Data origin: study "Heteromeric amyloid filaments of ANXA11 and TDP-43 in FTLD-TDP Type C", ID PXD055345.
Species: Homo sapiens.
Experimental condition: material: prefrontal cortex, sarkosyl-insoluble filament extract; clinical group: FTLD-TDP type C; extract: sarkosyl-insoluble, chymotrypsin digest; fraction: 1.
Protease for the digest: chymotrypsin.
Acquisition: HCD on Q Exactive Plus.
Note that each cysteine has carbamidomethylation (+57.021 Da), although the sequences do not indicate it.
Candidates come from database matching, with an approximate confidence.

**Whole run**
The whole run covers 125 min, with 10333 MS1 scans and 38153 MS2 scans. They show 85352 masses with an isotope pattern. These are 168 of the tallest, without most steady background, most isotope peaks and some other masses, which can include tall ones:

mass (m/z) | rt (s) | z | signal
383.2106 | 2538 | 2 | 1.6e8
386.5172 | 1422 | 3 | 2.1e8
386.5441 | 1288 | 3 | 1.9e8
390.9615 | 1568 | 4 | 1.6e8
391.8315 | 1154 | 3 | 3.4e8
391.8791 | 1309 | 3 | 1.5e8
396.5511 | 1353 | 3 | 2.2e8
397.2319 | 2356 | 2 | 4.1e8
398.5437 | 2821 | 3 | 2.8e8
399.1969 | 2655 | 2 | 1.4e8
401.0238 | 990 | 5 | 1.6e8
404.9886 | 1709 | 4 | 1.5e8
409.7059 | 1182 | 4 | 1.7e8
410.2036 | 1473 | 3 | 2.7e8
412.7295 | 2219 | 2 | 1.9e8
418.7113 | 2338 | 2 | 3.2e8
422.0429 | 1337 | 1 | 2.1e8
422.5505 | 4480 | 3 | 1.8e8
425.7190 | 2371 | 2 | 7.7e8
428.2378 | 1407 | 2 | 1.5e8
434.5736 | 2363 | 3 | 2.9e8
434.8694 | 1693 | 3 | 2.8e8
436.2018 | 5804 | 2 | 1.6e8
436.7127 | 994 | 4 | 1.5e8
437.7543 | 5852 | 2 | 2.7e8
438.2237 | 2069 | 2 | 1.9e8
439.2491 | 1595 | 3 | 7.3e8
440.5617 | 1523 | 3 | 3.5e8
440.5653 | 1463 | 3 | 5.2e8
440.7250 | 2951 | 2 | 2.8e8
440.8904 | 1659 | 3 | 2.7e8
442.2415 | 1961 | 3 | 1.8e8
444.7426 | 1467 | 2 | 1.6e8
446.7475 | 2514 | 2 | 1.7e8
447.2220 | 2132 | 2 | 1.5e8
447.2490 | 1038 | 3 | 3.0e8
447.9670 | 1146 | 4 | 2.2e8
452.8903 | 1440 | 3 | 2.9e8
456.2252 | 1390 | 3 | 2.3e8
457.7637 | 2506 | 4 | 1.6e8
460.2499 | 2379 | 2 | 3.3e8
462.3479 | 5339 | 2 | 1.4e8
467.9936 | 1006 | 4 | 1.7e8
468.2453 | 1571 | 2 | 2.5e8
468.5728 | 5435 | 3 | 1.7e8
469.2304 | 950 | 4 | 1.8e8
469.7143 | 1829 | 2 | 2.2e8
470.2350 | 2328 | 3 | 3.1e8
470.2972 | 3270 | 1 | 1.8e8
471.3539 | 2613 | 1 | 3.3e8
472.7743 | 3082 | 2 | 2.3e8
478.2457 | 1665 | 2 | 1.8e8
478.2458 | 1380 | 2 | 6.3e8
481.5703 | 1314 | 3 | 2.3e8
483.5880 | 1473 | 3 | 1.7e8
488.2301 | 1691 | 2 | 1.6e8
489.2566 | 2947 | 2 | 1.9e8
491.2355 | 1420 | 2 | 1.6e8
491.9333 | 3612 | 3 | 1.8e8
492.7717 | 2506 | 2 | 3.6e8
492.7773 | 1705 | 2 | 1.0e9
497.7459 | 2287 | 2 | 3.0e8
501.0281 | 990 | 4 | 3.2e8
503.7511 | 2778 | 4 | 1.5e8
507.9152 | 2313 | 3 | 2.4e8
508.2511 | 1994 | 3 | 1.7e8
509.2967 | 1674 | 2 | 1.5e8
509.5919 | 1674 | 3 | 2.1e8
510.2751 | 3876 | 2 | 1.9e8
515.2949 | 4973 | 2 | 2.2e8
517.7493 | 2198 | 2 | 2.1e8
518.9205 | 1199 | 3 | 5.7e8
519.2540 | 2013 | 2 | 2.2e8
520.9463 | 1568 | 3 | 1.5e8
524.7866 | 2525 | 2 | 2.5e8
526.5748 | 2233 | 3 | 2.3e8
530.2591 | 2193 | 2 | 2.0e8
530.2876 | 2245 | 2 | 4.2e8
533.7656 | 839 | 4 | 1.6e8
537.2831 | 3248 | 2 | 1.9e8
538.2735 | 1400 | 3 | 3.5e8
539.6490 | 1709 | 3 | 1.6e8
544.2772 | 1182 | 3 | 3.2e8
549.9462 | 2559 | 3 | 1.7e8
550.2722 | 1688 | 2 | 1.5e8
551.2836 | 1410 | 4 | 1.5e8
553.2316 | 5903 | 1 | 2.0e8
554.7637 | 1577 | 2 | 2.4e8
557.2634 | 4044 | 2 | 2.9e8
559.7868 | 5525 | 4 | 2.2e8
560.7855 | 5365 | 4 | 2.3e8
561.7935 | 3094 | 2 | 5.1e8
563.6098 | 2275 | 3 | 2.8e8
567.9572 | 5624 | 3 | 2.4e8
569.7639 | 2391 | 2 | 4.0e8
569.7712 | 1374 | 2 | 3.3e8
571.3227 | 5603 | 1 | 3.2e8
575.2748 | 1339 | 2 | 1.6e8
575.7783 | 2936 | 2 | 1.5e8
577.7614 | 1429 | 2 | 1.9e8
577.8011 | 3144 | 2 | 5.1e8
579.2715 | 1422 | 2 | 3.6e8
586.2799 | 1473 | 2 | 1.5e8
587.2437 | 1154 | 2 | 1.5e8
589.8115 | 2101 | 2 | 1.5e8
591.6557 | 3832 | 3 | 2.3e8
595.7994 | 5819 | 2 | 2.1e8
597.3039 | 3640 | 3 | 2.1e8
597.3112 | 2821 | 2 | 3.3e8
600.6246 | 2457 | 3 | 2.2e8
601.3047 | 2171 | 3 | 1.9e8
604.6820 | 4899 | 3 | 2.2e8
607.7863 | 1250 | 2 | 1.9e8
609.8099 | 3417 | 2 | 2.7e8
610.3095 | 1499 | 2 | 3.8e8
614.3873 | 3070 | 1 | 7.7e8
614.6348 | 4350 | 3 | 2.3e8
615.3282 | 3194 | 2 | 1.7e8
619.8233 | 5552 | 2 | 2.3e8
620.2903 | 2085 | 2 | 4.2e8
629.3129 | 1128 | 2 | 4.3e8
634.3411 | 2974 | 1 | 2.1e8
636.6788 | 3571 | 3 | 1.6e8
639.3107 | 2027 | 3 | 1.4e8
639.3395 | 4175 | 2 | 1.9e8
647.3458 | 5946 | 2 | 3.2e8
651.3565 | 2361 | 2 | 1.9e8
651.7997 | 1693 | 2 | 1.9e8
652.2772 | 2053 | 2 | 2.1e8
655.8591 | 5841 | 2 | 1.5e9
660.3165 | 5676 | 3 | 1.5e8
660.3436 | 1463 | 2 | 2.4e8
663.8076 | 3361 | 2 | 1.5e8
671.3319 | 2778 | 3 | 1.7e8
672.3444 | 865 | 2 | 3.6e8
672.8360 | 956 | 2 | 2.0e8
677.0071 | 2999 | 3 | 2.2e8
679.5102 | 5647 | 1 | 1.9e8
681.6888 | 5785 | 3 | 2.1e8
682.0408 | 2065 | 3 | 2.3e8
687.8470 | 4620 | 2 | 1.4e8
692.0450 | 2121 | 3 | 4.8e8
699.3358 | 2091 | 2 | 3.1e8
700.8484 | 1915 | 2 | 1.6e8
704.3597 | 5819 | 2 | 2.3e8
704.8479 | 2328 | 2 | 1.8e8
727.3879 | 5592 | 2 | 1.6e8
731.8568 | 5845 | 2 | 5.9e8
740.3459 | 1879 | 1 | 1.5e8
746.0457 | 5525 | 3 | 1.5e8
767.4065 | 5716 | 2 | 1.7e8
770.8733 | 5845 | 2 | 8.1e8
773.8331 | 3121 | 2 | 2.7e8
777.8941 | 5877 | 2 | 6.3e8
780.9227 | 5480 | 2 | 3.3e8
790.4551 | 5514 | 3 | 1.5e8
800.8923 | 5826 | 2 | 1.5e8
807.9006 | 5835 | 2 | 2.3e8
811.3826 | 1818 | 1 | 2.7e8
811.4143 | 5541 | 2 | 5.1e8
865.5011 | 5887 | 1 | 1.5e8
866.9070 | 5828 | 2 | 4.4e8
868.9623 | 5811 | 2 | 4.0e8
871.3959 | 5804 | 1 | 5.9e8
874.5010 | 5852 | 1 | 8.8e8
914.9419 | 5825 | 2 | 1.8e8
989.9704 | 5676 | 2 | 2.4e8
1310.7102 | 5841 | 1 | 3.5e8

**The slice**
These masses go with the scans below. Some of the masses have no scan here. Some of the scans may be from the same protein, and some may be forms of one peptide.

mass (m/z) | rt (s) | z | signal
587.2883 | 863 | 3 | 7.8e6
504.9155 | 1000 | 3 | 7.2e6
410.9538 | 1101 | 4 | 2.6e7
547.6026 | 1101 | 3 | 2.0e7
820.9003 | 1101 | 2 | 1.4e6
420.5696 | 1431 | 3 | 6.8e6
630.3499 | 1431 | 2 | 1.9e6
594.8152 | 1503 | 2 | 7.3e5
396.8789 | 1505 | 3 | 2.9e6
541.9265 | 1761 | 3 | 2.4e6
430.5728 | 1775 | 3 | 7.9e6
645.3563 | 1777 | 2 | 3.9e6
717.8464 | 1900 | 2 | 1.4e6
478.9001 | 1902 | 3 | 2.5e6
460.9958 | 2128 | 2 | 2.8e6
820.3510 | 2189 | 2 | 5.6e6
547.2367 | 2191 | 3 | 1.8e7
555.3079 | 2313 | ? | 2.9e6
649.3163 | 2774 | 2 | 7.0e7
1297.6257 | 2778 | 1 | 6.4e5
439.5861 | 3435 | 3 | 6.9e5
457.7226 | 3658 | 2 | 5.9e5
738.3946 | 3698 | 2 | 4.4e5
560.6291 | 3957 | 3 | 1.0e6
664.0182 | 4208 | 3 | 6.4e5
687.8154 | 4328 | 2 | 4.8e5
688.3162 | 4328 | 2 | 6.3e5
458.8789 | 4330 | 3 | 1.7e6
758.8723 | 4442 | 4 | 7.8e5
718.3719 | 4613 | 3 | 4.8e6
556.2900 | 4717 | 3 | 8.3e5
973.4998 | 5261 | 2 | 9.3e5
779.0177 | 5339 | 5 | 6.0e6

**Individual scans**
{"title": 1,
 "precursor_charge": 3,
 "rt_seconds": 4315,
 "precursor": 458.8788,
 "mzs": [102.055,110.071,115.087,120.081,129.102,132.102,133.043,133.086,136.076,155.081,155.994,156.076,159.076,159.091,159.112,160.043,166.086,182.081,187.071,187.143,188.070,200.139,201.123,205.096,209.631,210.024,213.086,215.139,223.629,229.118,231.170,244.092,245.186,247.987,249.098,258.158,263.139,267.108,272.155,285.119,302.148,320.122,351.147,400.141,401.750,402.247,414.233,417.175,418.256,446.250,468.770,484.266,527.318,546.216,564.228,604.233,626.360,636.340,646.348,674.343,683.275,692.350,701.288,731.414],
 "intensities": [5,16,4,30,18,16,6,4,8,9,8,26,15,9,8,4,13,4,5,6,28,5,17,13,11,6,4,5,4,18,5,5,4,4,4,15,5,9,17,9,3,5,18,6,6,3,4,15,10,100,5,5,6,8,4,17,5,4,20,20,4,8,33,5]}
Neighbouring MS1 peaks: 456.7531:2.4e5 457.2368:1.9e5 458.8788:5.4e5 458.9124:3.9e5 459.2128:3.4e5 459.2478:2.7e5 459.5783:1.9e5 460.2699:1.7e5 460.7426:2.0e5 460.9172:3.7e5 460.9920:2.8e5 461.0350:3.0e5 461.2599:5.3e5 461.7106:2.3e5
Peptide: ARAFPMPGFDEH
Confidence in the match: firm
Protein: Serine hydroxymethyltransferase, mitochondrial (SHMT2, P34897)
Peak labels: 446.250 b4; 701.288 y6; 120.081 imm. F; 156.076 y1; 646.348 a6; 674.343 b6; 351.147 y6^2+; 272.155 b5^2+; 604.233 y5; 110.071 imm. H; 417.175 int(PGFD); 205.096 int(GF); 418.256 a4; 155.081 int(PG); 285.119 y2; 267.108 y2-H2O; 546.216 int(PGFDE); 400.141 y3; 320.122 int(GFD); 102.055 imm. E; 223.629 b4^2+; 683.275 y6-H2O; 302.148 int(PGF)

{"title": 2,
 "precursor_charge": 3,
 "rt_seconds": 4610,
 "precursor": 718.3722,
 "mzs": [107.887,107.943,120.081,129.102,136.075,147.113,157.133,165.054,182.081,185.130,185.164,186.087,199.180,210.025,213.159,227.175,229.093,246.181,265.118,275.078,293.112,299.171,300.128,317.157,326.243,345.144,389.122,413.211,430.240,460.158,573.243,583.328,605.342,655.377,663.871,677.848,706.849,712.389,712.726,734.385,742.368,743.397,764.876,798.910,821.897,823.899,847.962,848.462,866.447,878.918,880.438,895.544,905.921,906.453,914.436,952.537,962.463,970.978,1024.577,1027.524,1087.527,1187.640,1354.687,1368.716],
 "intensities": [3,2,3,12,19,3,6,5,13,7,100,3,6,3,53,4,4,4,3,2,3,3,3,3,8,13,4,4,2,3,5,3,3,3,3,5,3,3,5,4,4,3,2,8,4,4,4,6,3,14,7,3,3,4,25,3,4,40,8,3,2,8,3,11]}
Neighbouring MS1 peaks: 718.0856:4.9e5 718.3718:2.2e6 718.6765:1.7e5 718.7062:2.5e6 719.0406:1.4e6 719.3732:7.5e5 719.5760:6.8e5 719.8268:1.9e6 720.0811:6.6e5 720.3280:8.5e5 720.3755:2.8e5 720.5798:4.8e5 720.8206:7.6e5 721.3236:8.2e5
Peptide: VILANNCPALRKSEIEYY
Confidence in the match: firm
Protein: Large ribosomal subunit protein eL30 (RPL30, P62888)
Peak labels: 185.164 a2; 213.159 b2; 970.978 y16^2+; 914.436 y15^2+; 136.075 imm. Y; 878.918 y14^2+; 182.081 y1; 345.144 y2; 1368.716 y11; 326.243 b3; 185.130 int(LA); 157.133 int(LA-CO); 199.180 int(IL-CO); 962.463 y16-NH3^2+; 229.093 int(NN); 821.897 y13^2+; 389.122 int(NNC); 413.211 int(LANN); 227.175 int(IL); 1027.524 y17^2+; 300.128 int(ANN); 460.158 int(ANNC); 186.087 int(AN); 299.171 int(LAN); 265.118 int(EY-CO); 293.112 int(EY); 905.921 y15-NH3^2+; 275.078 int(NC); 764.876 y12^2+

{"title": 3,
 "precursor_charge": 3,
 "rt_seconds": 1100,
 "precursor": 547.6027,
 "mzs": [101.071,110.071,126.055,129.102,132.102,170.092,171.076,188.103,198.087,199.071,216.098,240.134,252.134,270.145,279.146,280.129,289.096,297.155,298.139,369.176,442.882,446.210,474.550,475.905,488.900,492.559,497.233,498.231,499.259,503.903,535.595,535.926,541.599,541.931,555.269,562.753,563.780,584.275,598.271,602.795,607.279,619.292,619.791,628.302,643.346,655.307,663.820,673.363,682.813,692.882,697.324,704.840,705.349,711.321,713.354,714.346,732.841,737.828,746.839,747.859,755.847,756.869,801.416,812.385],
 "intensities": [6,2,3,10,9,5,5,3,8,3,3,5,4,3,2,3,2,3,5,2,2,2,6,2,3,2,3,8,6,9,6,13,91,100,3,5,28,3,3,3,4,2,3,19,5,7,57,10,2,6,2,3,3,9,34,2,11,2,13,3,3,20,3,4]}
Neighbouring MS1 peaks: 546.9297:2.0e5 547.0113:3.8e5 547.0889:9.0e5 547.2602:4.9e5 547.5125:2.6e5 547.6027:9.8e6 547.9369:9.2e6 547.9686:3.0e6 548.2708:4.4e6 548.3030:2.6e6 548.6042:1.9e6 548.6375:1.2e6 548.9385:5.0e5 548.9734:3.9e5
Peptide: QSVAEERAGRHCGAL
Confidence in the match: firm
Protein: Large ribosomal subunit protein eL15 (RPL15, P61313)
Peak labels: 541.931 prec-NH3^3+; 541.599 prec-H2O^3+; 663.820 y12^2+; 713.354 y6; 563.780 y10^2+; 756.869 y14^2+; 628.302 y11^2+; 746.839 b14-NH3^2+; 711.321 b13-NH3^2+; 132.102 y1; 198.087 b2-H2O; 655.307 y12-NH3^2+; 499.259 y9^2+; 101.071 a1; 298.139 b3-NH3; 619.791 y11-NH3^2+; 497.233 b5-H2O; 297.155 b3-H2O; 188.103 a2; 704.840 y13-NH3^2+; 555.269 y10-NH3^2+; 747.859 y14-H2O^2+; 216.098 b2; 602.795 b11-NH3^2+; 199.071 b2-NH3; 289.096 int(CGA); 682.813 b12-NH3^2+; 619.292 y11-H2O^2+; 475.905 y13^3+; 369.176 b4-NH3; 110.071 imm. H; 442.882 y12^3+

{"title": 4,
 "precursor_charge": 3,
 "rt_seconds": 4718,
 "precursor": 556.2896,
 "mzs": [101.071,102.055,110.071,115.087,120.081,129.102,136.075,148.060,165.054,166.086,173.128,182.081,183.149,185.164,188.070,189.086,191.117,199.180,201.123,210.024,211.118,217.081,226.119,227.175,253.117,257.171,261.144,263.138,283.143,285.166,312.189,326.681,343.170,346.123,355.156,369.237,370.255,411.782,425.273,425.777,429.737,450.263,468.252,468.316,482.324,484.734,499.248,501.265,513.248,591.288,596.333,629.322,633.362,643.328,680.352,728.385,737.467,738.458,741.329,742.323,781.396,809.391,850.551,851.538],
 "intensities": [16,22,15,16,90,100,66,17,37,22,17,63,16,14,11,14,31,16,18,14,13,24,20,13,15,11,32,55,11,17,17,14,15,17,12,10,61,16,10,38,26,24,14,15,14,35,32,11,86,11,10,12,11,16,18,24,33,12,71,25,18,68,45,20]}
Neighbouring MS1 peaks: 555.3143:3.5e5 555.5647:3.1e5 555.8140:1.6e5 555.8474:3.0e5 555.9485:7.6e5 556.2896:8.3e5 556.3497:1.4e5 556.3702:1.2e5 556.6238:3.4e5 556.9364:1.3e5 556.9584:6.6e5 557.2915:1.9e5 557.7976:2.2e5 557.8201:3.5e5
Peptide: AFARAYEPQELKPF
Confidence in the match: good
Protein: Tubulin-specific chaperone D (TBCD, Q9BTW9)
Peak labels: 120.081 imm. F; 809.391 b7; 136.075 imm. Y; 263.138 y2; 191.117 a2; 429.737 y7^2+; 102.055 imm. E; 166.086 y1; 781.396 a7; 680.352 b6; 101.071 imm. Q; 633.362 y5

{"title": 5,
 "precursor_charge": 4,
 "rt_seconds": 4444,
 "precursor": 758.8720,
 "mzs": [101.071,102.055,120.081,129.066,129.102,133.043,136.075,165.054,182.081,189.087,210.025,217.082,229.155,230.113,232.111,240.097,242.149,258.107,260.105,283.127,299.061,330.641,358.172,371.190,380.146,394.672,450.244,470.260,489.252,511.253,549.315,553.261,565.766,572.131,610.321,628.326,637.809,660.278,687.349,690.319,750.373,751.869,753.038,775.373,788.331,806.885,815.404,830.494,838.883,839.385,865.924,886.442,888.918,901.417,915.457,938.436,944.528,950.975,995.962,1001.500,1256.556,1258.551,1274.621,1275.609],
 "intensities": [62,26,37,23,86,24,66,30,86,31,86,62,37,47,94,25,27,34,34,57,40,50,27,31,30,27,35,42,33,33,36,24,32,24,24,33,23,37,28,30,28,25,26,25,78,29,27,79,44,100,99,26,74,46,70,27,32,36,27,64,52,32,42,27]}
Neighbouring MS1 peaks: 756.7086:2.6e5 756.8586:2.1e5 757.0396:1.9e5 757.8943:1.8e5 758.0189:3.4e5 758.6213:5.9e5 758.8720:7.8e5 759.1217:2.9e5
Peptide: KCQNEQLQTAVTQQVSQIQQHKDQY as its M+2 isotope
Confidence in the match: firm
Protein: General vesicular transport factor p115 (USO1, O60763)
Peak labels: 865.924 y14^2+; 182.081 y1; 788.331 b6; 915.457 y15^2+; 136.075 imm. Y; 1001.500 y17^2+; 101.071 imm. Q; 330.641 b5^2+; 901.417 b7; 1274.621 y10; 660.278 b5; 950.975 y16^2+; 565.766 b9^2+; 371.190 int(EQL); 690.319 y5; 806.885 y13-NH3^2+; 687.349 y11^2+; 394.672 b6^2+; 358.172 int(TQQ); 815.404 y13^2+; 102.055 imm. E; 553.261 y4; 133.043 imm. C(cam); 637.809 y10^2+

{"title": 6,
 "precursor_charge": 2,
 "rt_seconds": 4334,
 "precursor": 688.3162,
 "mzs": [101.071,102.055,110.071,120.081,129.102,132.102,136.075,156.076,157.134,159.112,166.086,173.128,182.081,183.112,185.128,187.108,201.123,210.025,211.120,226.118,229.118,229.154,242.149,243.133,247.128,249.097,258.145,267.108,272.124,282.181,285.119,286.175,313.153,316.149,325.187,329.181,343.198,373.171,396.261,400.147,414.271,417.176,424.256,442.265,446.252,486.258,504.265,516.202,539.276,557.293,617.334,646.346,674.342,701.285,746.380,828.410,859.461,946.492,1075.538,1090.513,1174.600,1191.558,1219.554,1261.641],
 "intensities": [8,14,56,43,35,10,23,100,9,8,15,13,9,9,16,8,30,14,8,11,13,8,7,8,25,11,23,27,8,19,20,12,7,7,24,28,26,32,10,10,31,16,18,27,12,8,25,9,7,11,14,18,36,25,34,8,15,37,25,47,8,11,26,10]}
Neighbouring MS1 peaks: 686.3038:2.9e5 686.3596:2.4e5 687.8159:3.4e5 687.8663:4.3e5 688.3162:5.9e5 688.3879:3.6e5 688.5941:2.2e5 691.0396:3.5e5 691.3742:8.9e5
Peptide: ARAFPMPGFDEH as its M+1 isotope
Confidence in the match: firm
Protein: Serine hydroxymethyltransferase, mitochondrial (SHMT2, P34897)
Peak labels: 156.076 y1; 110.071 imm. H; 1090.513 b10; 120.081 imm. F; 674.342 b6; 267.108 y2-H2O; 1219.554 b11; 701.285 y6; 285.119 y2; 646.346 a6; 417.176 int(PGFD); 102.055 imm. E; 446.252 b4; 1191.558 a11; 400.147 y3; 211.120 b2-NH3; 828.410 b8

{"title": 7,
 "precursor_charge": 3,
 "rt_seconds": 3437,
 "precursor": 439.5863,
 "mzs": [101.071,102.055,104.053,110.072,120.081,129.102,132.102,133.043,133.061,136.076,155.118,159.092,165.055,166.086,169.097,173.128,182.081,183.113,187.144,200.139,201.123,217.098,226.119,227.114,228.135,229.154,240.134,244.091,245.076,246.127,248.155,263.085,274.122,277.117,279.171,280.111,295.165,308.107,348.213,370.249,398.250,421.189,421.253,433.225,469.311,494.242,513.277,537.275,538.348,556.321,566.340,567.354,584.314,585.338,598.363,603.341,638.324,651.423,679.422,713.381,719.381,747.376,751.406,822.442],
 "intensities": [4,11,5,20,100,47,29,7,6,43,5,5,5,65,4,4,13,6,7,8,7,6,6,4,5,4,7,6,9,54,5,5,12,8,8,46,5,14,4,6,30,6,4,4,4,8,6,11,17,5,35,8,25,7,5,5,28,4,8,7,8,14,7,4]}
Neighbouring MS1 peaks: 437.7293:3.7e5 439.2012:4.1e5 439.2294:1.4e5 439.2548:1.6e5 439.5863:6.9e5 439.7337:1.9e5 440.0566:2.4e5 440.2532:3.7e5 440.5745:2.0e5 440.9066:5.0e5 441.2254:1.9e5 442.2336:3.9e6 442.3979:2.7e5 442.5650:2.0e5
Peptide: RLGAPALTSRQF
Confidence in the match: firm
Protein: Serine hydroxymethyltransferase, mitochondrial (SHMT2, P34897)
Peak labels: 120.081 imm. F; 166.086 y1; 566.340 b6; 398.250 b4; 638.324 y5; 538.348 a6; 537.275 y4; 277.117 y2-NH3; 679.422 b7; 751.406 y6; 240.134 int(APA); 226.119 int(GAP); 248.155 b5^2+; 822.442 y7; 651.423 a7; 101.071 imm. Q

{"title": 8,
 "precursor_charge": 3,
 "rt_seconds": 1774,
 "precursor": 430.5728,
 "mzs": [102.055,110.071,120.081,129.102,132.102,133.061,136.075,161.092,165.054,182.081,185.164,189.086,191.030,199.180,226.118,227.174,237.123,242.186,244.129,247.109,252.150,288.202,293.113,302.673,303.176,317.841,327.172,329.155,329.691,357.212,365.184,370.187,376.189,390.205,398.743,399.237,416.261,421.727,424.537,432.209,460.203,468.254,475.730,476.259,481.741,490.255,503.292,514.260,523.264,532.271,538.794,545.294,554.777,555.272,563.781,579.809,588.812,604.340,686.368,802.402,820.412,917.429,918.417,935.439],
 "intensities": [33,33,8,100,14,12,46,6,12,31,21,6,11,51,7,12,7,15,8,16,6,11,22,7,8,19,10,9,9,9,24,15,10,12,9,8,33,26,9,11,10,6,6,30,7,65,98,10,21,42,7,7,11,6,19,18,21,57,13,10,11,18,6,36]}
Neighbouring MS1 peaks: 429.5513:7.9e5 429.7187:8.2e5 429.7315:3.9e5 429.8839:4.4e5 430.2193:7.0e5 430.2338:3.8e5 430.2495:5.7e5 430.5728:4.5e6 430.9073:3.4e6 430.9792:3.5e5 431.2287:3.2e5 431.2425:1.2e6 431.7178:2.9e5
Peptide: LLKDSETSQRL
Confidence in the match: firm
Protein: Serine hydroxymethyltransferase, mitochondrial (SHMT2, P34897)
Peak labels: 503.292 y4; 604.340 y5; 199.180 a2; 532.271 y9^2+; 935.439 y8; 102.055 imm. E; 416.261 y3; 523.264 y9-H2O^2+; 588.812 y10^2+; 917.429 y8-H2O; 579.809 b10^2+; 132.102 y1; 686.368 b6; 227.174 b2; 820.412 y7; 288.202 y2; 802.402 y7-H2O; 460.203 int(KDSE); 357.212 int(LKD); 399.237 y3-NH3; 302.673 y5^2+; 918.417 y8-NH3; 252.150 y4^2+

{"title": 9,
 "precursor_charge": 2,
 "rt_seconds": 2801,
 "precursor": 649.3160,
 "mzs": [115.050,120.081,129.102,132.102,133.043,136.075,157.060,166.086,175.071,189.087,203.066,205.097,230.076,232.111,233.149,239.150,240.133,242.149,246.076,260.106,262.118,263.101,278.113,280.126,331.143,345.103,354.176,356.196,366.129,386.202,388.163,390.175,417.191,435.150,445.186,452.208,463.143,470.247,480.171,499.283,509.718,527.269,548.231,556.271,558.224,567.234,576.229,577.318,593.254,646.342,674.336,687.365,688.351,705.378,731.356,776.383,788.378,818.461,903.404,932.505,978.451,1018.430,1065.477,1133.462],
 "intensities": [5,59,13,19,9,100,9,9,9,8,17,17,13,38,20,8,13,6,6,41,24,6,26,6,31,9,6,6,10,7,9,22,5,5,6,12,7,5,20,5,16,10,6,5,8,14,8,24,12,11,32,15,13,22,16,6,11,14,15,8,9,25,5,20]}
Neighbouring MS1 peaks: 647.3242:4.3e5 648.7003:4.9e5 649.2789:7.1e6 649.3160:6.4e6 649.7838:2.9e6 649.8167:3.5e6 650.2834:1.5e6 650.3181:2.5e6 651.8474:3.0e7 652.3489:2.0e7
Peptide: SDYNIQKESTL
Confidence in the match: firm
Protein: Ubiquitin-ribosomal protein eS31 fusion protein (RPS27A, P62979) (or a close relative)
Peak labels: 136.075 imm. Y; 577.318 y5; 705.378 y6; 233.149 y2; 480.171 b4; 132.102 y1; 203.066 b2; 687.365 y6-H2O; 818.461 y7; 688.351 y6-NH3; 593.254 b5; 366.129 b3; 175.071 a2; 978.451 b8; 932.505 y8; 576.229 b5-NH3; 386.202 int(QKE); 463.143 b4-NH3; 1065.477 b9; 499.283 int(IQKE)

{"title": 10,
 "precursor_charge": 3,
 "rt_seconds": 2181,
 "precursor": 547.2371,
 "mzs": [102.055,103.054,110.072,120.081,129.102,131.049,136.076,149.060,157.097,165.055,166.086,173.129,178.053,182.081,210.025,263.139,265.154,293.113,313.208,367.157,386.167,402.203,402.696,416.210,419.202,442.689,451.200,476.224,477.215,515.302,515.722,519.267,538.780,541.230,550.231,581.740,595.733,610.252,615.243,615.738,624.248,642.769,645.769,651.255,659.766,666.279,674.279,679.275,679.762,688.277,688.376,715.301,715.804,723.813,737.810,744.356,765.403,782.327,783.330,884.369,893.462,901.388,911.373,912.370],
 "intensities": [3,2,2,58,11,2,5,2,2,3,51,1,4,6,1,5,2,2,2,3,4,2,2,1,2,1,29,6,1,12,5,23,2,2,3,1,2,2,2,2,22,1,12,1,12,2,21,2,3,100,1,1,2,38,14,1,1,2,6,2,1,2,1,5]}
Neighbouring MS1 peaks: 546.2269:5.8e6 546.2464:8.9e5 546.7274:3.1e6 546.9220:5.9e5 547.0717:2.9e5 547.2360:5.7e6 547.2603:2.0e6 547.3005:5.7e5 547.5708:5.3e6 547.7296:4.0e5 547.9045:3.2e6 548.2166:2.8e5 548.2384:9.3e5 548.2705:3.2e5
Peptide: RRECPSDECGAGVF
Confidence in the match: firm
Protein: Ubiquitin-ribosomal protein eS31 fusion protein (RPS27A, P62979)
Peak labels: 688.277 b12^2+; 120.081 imm. F; 166.086 y1; 451.200 b7^2+; 624.248 b10^2+; 737.810 b13^2+; 659.766 b11^2+; 129.102 int(GV-CO); 515.722 b8^2+; 679.762 b12-NH3^2+; 102.055 imm. E; 313.208 b2; 595.733 b9^2+; 615.738 b10-NH3^2+; 615.243 b10-H2O^2+; 265.154 y2; 901.388 b7; 884.369 b7-NH3; 157.097 int(GV); 541.230 prec-H2O^3+; 679.275 b12-H2O^2+; 442.689 b7-NH3^2+; 651.255 b11-NH3^2+

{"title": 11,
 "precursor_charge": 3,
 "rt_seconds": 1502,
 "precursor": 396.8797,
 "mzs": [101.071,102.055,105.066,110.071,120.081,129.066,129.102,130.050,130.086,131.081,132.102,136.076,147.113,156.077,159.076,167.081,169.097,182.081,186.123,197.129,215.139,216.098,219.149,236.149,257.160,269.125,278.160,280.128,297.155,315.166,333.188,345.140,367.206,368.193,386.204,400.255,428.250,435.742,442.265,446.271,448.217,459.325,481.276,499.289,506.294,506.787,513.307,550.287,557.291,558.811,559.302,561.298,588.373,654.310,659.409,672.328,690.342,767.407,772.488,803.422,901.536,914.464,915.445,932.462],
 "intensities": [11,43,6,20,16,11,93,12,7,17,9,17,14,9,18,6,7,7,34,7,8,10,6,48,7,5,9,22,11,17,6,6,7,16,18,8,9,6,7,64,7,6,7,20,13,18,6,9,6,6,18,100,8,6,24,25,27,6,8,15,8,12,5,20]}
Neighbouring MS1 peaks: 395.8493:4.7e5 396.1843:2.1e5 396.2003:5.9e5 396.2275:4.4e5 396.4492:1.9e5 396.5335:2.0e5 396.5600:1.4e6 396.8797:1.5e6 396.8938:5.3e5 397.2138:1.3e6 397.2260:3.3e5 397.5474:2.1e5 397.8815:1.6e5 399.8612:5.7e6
Peptide: AGKQ[+0.9840]LEDGRTL
Confidence in the match: firm
Protein: Ubiquitin-ribosomal protein eS31 fusion protein (RPS27A, P62979) (or a close relative)
Peak labels: 561.298 y5; 446.271 y4; 102.055 imm. E; 186.123 y3-H2O^2+; 690.342 y6; 672.328 y6-H2O; 499.289 b5; 932.462 y8; 386.204 b4; 559.302 y10^2+; 315.166 int(GKQ[+0.9840]); 120.081 b3-H2O^2+; 368.193 b4-H2O; 803.422 y7; 914.464 y8-H2O; 129.066 b2; 101.071 a2; 428.250 int(GKQ[+0.9840]L); 132.102 y1; 550.287 y10-H2O^2+; 215.139 y2-H2O; 481.276 b5-H2O; 257.160 b3; 915.445 y8-NH3

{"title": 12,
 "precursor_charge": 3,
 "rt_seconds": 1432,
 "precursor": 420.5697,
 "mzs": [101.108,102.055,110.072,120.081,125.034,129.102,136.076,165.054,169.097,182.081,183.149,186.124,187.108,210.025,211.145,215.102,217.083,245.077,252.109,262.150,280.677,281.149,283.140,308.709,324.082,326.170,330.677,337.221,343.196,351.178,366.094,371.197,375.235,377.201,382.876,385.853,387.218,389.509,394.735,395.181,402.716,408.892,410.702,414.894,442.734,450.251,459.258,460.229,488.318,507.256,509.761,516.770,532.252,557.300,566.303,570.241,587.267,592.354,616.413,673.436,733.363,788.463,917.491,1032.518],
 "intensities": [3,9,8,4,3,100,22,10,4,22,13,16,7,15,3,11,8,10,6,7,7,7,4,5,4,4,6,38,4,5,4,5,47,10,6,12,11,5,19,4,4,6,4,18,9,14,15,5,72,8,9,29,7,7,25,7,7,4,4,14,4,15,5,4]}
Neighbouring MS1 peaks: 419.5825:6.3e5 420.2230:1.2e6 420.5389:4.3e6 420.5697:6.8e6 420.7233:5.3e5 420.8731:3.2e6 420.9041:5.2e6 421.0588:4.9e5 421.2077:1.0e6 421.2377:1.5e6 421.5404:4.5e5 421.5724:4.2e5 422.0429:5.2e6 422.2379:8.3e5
Peptide: KVDEN[+0.9840]GKISRL
Confidence in the match: firm
Protein: Ubiquitin-ribosomal protein eS31 fusion protein (RPS27A, P62979)
Peak labels: 488.318 y4; 375.235 y3; 337.221 y6^2+; 516.770 y9^2+; 566.303 y10^2+; 394.735 y7^2+; 414.894 prec-NH3^3+; 186.124 int(GK); 788.463 y7; 459.258 y8^2+; 450.251 y8-H2O^2+; 673.436 y6; 215.102 int(VD); 245.077 int(DE); 102.055 imm. E; 217.083 int(DE-CO); 557.300 y10-H2O^2+; 587.267 b5; 570.241 b5-NH3; 187.108 int(VD-CO); 308.709 y5^2+; 616.413 y5; 326.170 b3-NH3; 343.196 b3; 101.108 a1; 211.145 b2-NH3

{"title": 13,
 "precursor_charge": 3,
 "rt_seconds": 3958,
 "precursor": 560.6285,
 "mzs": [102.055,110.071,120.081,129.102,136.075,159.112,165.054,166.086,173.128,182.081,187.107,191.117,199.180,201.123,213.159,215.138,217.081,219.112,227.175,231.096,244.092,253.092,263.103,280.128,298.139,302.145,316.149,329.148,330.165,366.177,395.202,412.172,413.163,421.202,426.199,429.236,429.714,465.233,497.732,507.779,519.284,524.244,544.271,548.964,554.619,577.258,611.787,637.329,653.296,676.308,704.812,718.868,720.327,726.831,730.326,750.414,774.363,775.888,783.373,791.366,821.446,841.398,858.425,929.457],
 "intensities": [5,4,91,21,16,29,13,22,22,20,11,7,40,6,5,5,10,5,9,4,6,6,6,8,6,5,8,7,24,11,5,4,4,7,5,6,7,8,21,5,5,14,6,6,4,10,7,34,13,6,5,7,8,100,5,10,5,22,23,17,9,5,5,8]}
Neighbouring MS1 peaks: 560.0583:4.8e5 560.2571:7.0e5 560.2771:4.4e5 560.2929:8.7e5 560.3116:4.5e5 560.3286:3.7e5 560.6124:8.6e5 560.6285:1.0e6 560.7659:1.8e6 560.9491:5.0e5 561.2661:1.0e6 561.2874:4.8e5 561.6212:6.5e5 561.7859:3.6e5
Peptide: KNARAMADALLERGY as its M+1 isotope
Confidence in the match: firm
Protein: Serine hydroxymethyltransferase, mitochondrial (SHMT2, P34897)
Peak labels: 637.329 y5; 775.888 y14^2+; 182.081 y1; 136.075 imm. Y; 524.244 y4; 750.414 y6; 821.446 y7; 465.233 b9^2+; 929.457 b9; 421.202 b8-NH3^2+; 429.714 b8^2+; 718.868 y13^2+; 858.425 b8; 102.055 imm. E; 841.398 b8-NH3; 395.202 y3; 554.619 prec-NH3^3+

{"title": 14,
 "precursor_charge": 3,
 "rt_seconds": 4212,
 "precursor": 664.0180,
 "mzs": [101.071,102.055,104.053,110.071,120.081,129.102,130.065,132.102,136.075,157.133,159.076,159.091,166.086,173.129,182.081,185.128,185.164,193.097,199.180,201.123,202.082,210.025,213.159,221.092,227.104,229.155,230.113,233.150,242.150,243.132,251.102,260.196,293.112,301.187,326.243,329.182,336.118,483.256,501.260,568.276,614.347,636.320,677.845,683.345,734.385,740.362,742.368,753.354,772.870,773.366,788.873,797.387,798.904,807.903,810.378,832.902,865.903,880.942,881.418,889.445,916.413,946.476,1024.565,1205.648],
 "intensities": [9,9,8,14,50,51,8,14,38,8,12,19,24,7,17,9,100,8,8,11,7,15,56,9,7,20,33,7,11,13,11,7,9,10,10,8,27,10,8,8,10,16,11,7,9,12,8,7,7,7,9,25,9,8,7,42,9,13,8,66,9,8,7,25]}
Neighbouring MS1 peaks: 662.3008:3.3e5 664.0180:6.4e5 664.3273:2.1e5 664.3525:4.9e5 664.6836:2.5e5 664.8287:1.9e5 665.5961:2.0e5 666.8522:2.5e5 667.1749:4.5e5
Against scan 2, the neutral mass is about 163.06 Da lighter. Recurring here: that scan's b2, b3 and y1. Shifted by that mass, divided by the ion's charge: that scan's y11 to 1205.648 (y10 here), y12^2+ to 683.345 (y11^2+ here), y13^2+ to 740.362 (y12^2+ here), y14^2+ to 797.387 (y13^2+ here), y15^2+ to 832.902 (y14^2+ here).
Peptide: VILANNCPALRKSEIEY
Confidence in the match: good
Protein: Large ribosomal subunit protein eL30 (RPL30, P62888)
Peak labels: 185.164 a2; 889.445 y15^2+; 213.159 b2; 832.902 y14^2+; 136.075 imm. Y; 1205.648 y10; 797.387 y13^2+; 182.081 y1; 243.132 int(EI); 880.942 y15-NH3^2+; 740.362 y12^2+; 326.243 b3; 293.112 y2-H2O; 102.055 imm. E; 788.873 y13-NH3^2+; 185.128 int(LA); 157.133 int(LA-CO); 683.345 y11^2+

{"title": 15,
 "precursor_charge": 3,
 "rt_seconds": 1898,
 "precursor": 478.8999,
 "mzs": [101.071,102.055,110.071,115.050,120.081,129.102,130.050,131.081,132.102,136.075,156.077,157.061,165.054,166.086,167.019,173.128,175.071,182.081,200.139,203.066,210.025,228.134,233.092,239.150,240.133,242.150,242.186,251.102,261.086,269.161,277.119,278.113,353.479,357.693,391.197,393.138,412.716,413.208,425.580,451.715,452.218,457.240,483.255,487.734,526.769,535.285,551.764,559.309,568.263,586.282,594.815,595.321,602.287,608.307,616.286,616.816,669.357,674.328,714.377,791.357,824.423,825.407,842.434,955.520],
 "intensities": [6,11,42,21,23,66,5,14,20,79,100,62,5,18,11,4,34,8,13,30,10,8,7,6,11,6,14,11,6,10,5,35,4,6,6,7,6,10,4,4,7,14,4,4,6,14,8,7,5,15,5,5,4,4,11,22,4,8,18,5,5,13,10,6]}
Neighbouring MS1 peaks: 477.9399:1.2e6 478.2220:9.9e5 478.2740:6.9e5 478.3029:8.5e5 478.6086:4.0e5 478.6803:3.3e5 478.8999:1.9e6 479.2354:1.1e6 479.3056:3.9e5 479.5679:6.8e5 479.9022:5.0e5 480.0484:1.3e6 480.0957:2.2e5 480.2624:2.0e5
Relative to scan 9, this peptide measures about 137.06 Da heavier. Recurring here: scan 9's b2. Moved by the same mass: scan 9's y1 to 269.161 (y2 here), y5 to 714.377 (y6 here), y6 to 842.434 (y7 here), y7 to 955.520 (y8 here).
Peptide: SDYNIQKESTLH
Confidence in the match: firm
Protein: Ubiquitin-ribosomal protein eS31 fusion protein (RPS27A, P62979) (or a close relative)
Peak labels: 156.077 y1; 136.075 imm. Y; 110.071 imm. H; 278.113 int(YN); 175.071 a2; 203.066 b2; 616.816 y10^2+; 714.377 y6; 586.282 y5; 535.285 y9^2+; 457.240 y4; 200.139 int(NI-CO); 825.407 y7-NH3; 102.055 imm. E; 842.434 y7; 413.208 y7-NH3^2+; 269.161 y2; 674.328 y11^2+; 228.134 int(NI); 393.138 int(DYN); 412.716 y7-H2O^2+; 526.769 y9-NH3^2+; 101.071 imm. Q; 242.150 int(IQ); 955.520 y8; 391.197 int(YNI); 357.693 y6^2+; 824.423 y7-H2O; 608.307 y10-NH3^2+

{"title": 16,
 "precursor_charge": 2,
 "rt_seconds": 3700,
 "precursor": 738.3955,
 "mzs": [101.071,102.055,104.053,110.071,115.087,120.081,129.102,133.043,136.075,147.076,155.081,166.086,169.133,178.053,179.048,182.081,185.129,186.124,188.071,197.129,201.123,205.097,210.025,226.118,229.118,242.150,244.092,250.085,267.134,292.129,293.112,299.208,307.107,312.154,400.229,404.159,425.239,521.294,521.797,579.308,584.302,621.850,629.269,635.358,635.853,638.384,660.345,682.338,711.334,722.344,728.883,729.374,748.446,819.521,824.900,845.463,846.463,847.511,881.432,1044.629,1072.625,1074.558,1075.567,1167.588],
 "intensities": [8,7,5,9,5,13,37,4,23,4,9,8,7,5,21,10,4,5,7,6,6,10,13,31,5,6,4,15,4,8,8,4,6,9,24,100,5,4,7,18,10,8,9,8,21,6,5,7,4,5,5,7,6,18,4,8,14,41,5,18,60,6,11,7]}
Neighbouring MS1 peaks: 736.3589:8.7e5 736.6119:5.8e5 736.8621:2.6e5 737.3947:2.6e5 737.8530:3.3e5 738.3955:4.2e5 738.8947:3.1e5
Peptide: GVPRPQLVPQPGAC
Confidence in the match: firm
Protein: Tubulin-specific chaperone D (TBCD, Q9BTW9)
Peak labels: 404.159 y4; 1072.625 b10; 847.511 b8; 129.102 a2; 226.118 int(PQ); 179.048 y1; 1044.629 a10; 819.521 a8; 250.085 y2; 629.269 y6; 155.081 int(PG); 635.358 b6; 101.071 imm. Q; 169.133 int(VP-CO); 748.446 b7; 242.150 int(QL); 307.107 y3; 197.129 int(VP); 660.345 y12^2+; 133.043 imm. C(cam)

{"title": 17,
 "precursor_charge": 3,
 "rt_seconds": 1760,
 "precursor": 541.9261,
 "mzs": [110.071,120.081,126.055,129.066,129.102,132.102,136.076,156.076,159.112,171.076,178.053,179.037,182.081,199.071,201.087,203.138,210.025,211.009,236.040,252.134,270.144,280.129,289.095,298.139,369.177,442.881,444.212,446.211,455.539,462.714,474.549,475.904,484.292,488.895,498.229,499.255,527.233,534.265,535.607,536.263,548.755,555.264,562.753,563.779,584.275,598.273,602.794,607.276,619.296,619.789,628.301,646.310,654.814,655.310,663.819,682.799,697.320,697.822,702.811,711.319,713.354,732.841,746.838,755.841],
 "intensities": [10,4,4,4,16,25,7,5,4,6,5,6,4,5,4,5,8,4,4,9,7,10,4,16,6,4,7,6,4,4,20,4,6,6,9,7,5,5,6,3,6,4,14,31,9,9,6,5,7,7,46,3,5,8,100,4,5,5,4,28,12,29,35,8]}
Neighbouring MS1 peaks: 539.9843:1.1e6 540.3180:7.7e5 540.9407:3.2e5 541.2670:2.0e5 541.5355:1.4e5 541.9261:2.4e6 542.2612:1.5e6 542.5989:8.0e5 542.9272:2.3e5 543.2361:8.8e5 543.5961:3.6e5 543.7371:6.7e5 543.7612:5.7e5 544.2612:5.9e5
Relative to scan 3, this peptide measures about 17.03 Da lighter. Recurring here: that scan's y1, y6, y9^2+, y10^2+, y11^2+, y12^2+, y12^3+ and y13^3+. Moved by the same mass: that scan's b2 to 199.071.
Peptide: [-17.0265]-QSVAEERAGRHCGAL
Confidence in the match: firm
Protein: Large ribosomal subunit protein eL15 (RPL15, P61313)
Peak labels: 663.819 y12^2+; 628.301 y11^2+; 746.838 b14^2+; 563.779 y10^2+; 711.319 b13^2+; 132.102 y1; 298.139 b3; 713.354 y6; 280.129 b3-H2O; 110.071 imm. H; 655.310 y12-NH3^2+; 270.144 a3; 499.255 y9^2+; 619.789 y11-NH3^2+; 619.296 y11-H2O^2+; 602.794 b11^2+; 171.076 a2; 369.177 b4; 534.265 b10^2+; 654.814 y12-H2O^2+; 203.138 y2; 199.071 b2; 475.904 y13^3+; 129.066 int(AG); 289.095 int(CGA); 201.087 int(AE); 555.264 y10-NH3^2+; 442.881 y12^3+; 702.811 b13-NH3^2+

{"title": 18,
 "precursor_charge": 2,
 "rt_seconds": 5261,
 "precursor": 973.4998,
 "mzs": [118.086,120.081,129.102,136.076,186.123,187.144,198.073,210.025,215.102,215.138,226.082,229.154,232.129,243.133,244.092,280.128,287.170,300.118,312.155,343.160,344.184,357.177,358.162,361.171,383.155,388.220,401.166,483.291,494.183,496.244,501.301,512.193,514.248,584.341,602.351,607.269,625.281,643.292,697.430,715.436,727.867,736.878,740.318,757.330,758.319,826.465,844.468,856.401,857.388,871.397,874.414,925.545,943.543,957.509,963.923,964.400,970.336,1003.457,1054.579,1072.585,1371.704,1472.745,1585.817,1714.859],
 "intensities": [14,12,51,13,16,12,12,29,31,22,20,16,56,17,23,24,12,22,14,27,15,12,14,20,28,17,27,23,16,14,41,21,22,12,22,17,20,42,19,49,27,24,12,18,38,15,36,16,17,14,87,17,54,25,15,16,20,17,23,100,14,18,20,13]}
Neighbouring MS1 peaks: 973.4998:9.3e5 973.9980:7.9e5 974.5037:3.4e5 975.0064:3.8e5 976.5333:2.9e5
Peptide: TGKTITLEVEPSDTIENV
Confidence in the match: firm
Protein: Ubiquitin-ribosomal protein eS31 fusion protein (RPS27A, P62979) (or a close relative)
Peak labels: 1072.585 b10; 874.414 y8; 232.129 y2; 943.543 b9; 715.436 b7; 643.292 int(PSDTIE); 501.301 b5; 844.468 b8; 215.102 y2-NH3; 727.867 b14-H2O^2+; 343.160 y3-H2O; 401.166 int(PSDT); 736.878 b14^2+; 244.092 int(EN); 1054.579 b10-H2O; 483.291 b5-H2O; 300.118 int(PSD); 215.138 int(TI); 514.248 int(PSDTI); 602.351 b6; 226.082 int(EN-H2O); 1585.817 b15; 361.171 y3; 697.430 b7-H2O; 1472.745 b14; 925.545 b9-H2O; 1003.457 y9; 243.133 int(LE); 388.220 b4; 857.388 y8-NH3; 856.401 y8-H2O; 186.123 int(GK); 344.184 int(TLE); 826.465 b8-H2O; 358.162 int(EVE); 1371.704 b13; 118.086 y1; 1714.859 b16; 187.144 int(TI-CO); 287.170 b3; 584.341 b6-H2O; 357.177 int(IEN)

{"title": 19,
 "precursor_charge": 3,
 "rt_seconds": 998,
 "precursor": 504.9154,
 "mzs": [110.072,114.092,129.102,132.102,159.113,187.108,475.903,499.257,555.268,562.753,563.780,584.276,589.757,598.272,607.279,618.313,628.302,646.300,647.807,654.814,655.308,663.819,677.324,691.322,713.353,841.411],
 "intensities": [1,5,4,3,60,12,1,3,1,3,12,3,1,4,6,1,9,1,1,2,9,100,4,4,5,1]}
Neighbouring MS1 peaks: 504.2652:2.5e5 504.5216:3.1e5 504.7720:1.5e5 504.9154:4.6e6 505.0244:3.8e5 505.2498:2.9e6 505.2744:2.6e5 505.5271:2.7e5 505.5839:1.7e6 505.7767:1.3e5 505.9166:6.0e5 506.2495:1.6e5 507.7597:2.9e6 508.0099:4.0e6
Relative to scan 3, the neutral mass is about 128.06 Da lighter. Shared peaks include that scan's y1, y6, y9^2+, y10^2+, y11^2+, y12^2+ and y13^3+.
Peptide: SVAEERAGRHCGAL
Confidence in the match: firm
Protein: Large ribosomal subunit protein eL15 (RPL15, P61313)
Peak labels: 663.819 y12^2+; 159.113 a2; 187.108 b2; 563.780 y10^2+; 655.308 b6-NH3; 628.302 y11^2+; 713.353 y6; 114.092 y1-H2O; 691.322 b13^2+; 499.257 y9^2+; 132.102 y1; 654.814 y12-H2O^2+; 555.268 y10-NH3^2+; 475.903 y13^3+; 110.072 imm. H; 841.411 y8

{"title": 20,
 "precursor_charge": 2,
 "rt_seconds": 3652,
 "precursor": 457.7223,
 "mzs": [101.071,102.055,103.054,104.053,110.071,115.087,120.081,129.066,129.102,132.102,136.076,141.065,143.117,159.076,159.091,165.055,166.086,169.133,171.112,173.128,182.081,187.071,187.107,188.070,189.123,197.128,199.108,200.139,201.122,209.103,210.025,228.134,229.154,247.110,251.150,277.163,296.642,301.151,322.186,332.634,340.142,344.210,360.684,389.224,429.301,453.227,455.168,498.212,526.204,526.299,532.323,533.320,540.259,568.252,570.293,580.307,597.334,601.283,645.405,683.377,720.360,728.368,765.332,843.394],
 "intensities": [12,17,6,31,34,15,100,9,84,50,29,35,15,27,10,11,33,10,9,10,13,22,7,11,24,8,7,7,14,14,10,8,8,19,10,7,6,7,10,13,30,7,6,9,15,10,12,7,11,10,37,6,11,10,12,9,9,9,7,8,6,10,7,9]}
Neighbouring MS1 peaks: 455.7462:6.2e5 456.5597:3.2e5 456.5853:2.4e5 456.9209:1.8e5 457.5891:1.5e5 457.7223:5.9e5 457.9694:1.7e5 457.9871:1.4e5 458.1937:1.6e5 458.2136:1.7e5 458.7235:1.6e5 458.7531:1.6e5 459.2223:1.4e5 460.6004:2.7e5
Peptide: ADMAHISGL
Confidence in the match: firm
Protein: Serine hydroxymethyltransferase, mitochondrial (SHMT2, P34897) (or a close relative)
Peak labels: 132.102 y1; 110.071 imm. H; 104.053 imm. M; 340.142 int(MAH); 159.076 a2; 189.123 y2; 187.071 b2; 455.168 int(DMAH); 526.204 b5; 526.299 y5; 728.368 y7; 322.186 int(AHI); 453.227 int(MAHI); 171.112 y2-H2O; 597.334 y6; 843.394 y8; 498.212 a5; 765.332 b8-H2O

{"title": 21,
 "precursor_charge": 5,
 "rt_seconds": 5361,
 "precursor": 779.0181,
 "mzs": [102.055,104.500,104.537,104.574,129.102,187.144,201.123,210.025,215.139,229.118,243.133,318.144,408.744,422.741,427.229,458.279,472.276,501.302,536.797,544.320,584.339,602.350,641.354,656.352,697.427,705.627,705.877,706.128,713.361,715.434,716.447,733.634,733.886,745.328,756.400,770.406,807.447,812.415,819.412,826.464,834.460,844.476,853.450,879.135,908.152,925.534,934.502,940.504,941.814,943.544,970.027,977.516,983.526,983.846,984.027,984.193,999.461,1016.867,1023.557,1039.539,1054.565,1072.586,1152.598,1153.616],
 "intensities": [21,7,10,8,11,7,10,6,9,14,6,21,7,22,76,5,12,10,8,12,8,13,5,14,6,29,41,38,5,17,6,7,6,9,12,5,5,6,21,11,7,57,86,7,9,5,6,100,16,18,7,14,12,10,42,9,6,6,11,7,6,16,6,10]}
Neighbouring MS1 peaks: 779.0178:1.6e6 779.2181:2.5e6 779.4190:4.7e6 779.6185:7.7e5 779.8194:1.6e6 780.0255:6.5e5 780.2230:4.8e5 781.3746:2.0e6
Against scan 18, this peptide measures about 1945.07 Da heavier. Recurring here: that scan's b5, b6, b7, b8, b9 and b10.
Peptide: TGKTITLEVEPSDTIENVKAKIQDKEGIPPDQQRL
Confidence in the match: good
Protein: Ubiquitin-ribosomal protein eS31 fusion protein (RPS27A, P62979) (or a close relative)
Peak labels: 940.504 y25^3+; 853.450 y7; 427.229 y7^2+; 844.476 b8; 422.741 b8^2+; 102.055 imm. E; 943.544 b9; 715.434 b7; 1072.586 b10; 229.118 int(EV); 602.350 b6; 472.276 b9^2+; 756.400 y6; 544.320 y4; 826.464 b8-H2O; 1023.557 y9; 501.302 b5; 1153.616 y20^2+; 201.123 int(EV-CO); 908.152 y24^3+; 215.139 int(TI); 536.797 b10^2+; 584.339 b6-H2O; 187.144 int(TI-CO); 879.135 y23^3+; 243.133 int(LE); 1152.598 y10; 697.427 b7-H2O; 925.534 b9-H2O

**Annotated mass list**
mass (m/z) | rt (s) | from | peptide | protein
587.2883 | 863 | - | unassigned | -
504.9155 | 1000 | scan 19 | SVAEERAGRHCGAL | RPL15
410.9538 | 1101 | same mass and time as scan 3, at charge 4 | QSVAEERAGRHCGAL | RPL15
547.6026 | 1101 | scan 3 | QSVAEERAGRHCGAL | RPL15
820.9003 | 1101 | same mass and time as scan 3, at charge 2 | QSVAEERAGRHCGAL | RPL15
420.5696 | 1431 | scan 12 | KVDEN[+0.9840]GKISRL | RPS27A
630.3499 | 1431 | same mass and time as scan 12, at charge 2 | KVDEN[+0.9840]GKISRL | RPS27A
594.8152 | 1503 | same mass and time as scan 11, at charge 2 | AGKQ[+0.9840]LEDGRTL | RPS27A (or a close relative)
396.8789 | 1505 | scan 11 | AGKQ[+0.9840]LEDGRTL | RPS27A (or a close relative)
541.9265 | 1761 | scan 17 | [-17.0265]-QSVAEERAGRHCGAL | RPL15
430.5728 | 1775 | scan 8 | LLKDSETSQRL | SHMT2
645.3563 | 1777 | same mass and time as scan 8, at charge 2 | LLKDSETSQRL | SHMT2
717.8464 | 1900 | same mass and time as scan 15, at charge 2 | SDYNIQKESTLH | RPS27A (or a close relative)
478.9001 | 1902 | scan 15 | SDYNIQKESTLH | RPS27A (or a close relative)
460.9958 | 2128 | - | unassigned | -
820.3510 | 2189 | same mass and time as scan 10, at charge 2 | RRECPSDECGAGVF | RPS27A
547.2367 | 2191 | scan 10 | RRECPSDECGAGVF | RPS27A
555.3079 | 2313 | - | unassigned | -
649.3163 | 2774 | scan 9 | SDYNIQKESTL | RPS27A (or a close relative)
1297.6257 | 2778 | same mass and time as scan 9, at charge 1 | SDYNIQKESTL | RPS27A (or a close relative)
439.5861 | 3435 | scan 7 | RLGAPALTSRQF | SHMT2
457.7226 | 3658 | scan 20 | ADMAHISGL | SHMT2 (or a close relative)
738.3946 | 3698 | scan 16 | GVPRPQLVPQPGAC | TBCD
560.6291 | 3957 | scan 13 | KNARAMADALLERGY as its M+1 isotope | SHMT2
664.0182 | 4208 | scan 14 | VILANNCPALRKSEIEY | RPL30
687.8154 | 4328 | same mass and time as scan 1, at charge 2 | ARAFPMPGFDEH | SHMT2
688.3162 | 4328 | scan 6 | ARAFPMPGFDEH as its M+1 isotope | SHMT2
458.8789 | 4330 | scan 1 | ARAFPMPGFDEH | SHMT2
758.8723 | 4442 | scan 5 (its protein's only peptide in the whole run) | KCQNEQLQTAVTQQVSQIQQHKDQY as its M+2 isotope | USO1 (rests on one peptide)
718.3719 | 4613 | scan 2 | VILANNCPALRKSEIEYY | RPL30
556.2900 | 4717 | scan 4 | AFARAYEPQELKPF | TBCD
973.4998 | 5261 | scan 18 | TGKTITLEVEPSDTIENV | RPS27A (or a close relative)
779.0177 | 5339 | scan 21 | TGKTITLEVEPSDTIENVKAKIQDKEGIPPDQQRL | RPS27A (or a close relative)

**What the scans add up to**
- Scans 1, 6, 7, 8, 13 and 20: 5 peptides of Serine hydroxymethyltransferase, mitochondrial (SHMT2, P34897). These scans cover residues 250-258, 356-370, 425-436, 472-482 and 493-504 of its 504 residues. 1 of the peptides could also come from a close relative.
- Scans 2 and 14: 2 peptides of Large ribosomal subunit protein eL30 (RPL30, P62888). These scans cover residues 46-63 of its 115 residues.
- Scans 3, 17 and 19: 2 peptides of Large ribosomal subunit protein eL15 (RPL15, P61313). These scans cover residues 99-113 of its 204 residues.
- Scans 4 and 16: 2 peptides of Tubulin-specific chaperone D (TBCD, Q9BTW9). These scans cover residues 473-486 and 1179-1192 of its 1192 residues.
- Scans 9, 10, 11, 12, 15, 18 and 21: 7 peptides of Ubiquitin-ribosomal protein eS31 fusion protein (RPS27A, P62979). These scans cover residues 9-43, 46-68 and 107-131 of its 156 residues. 5 of the peptides could also come from a close relative.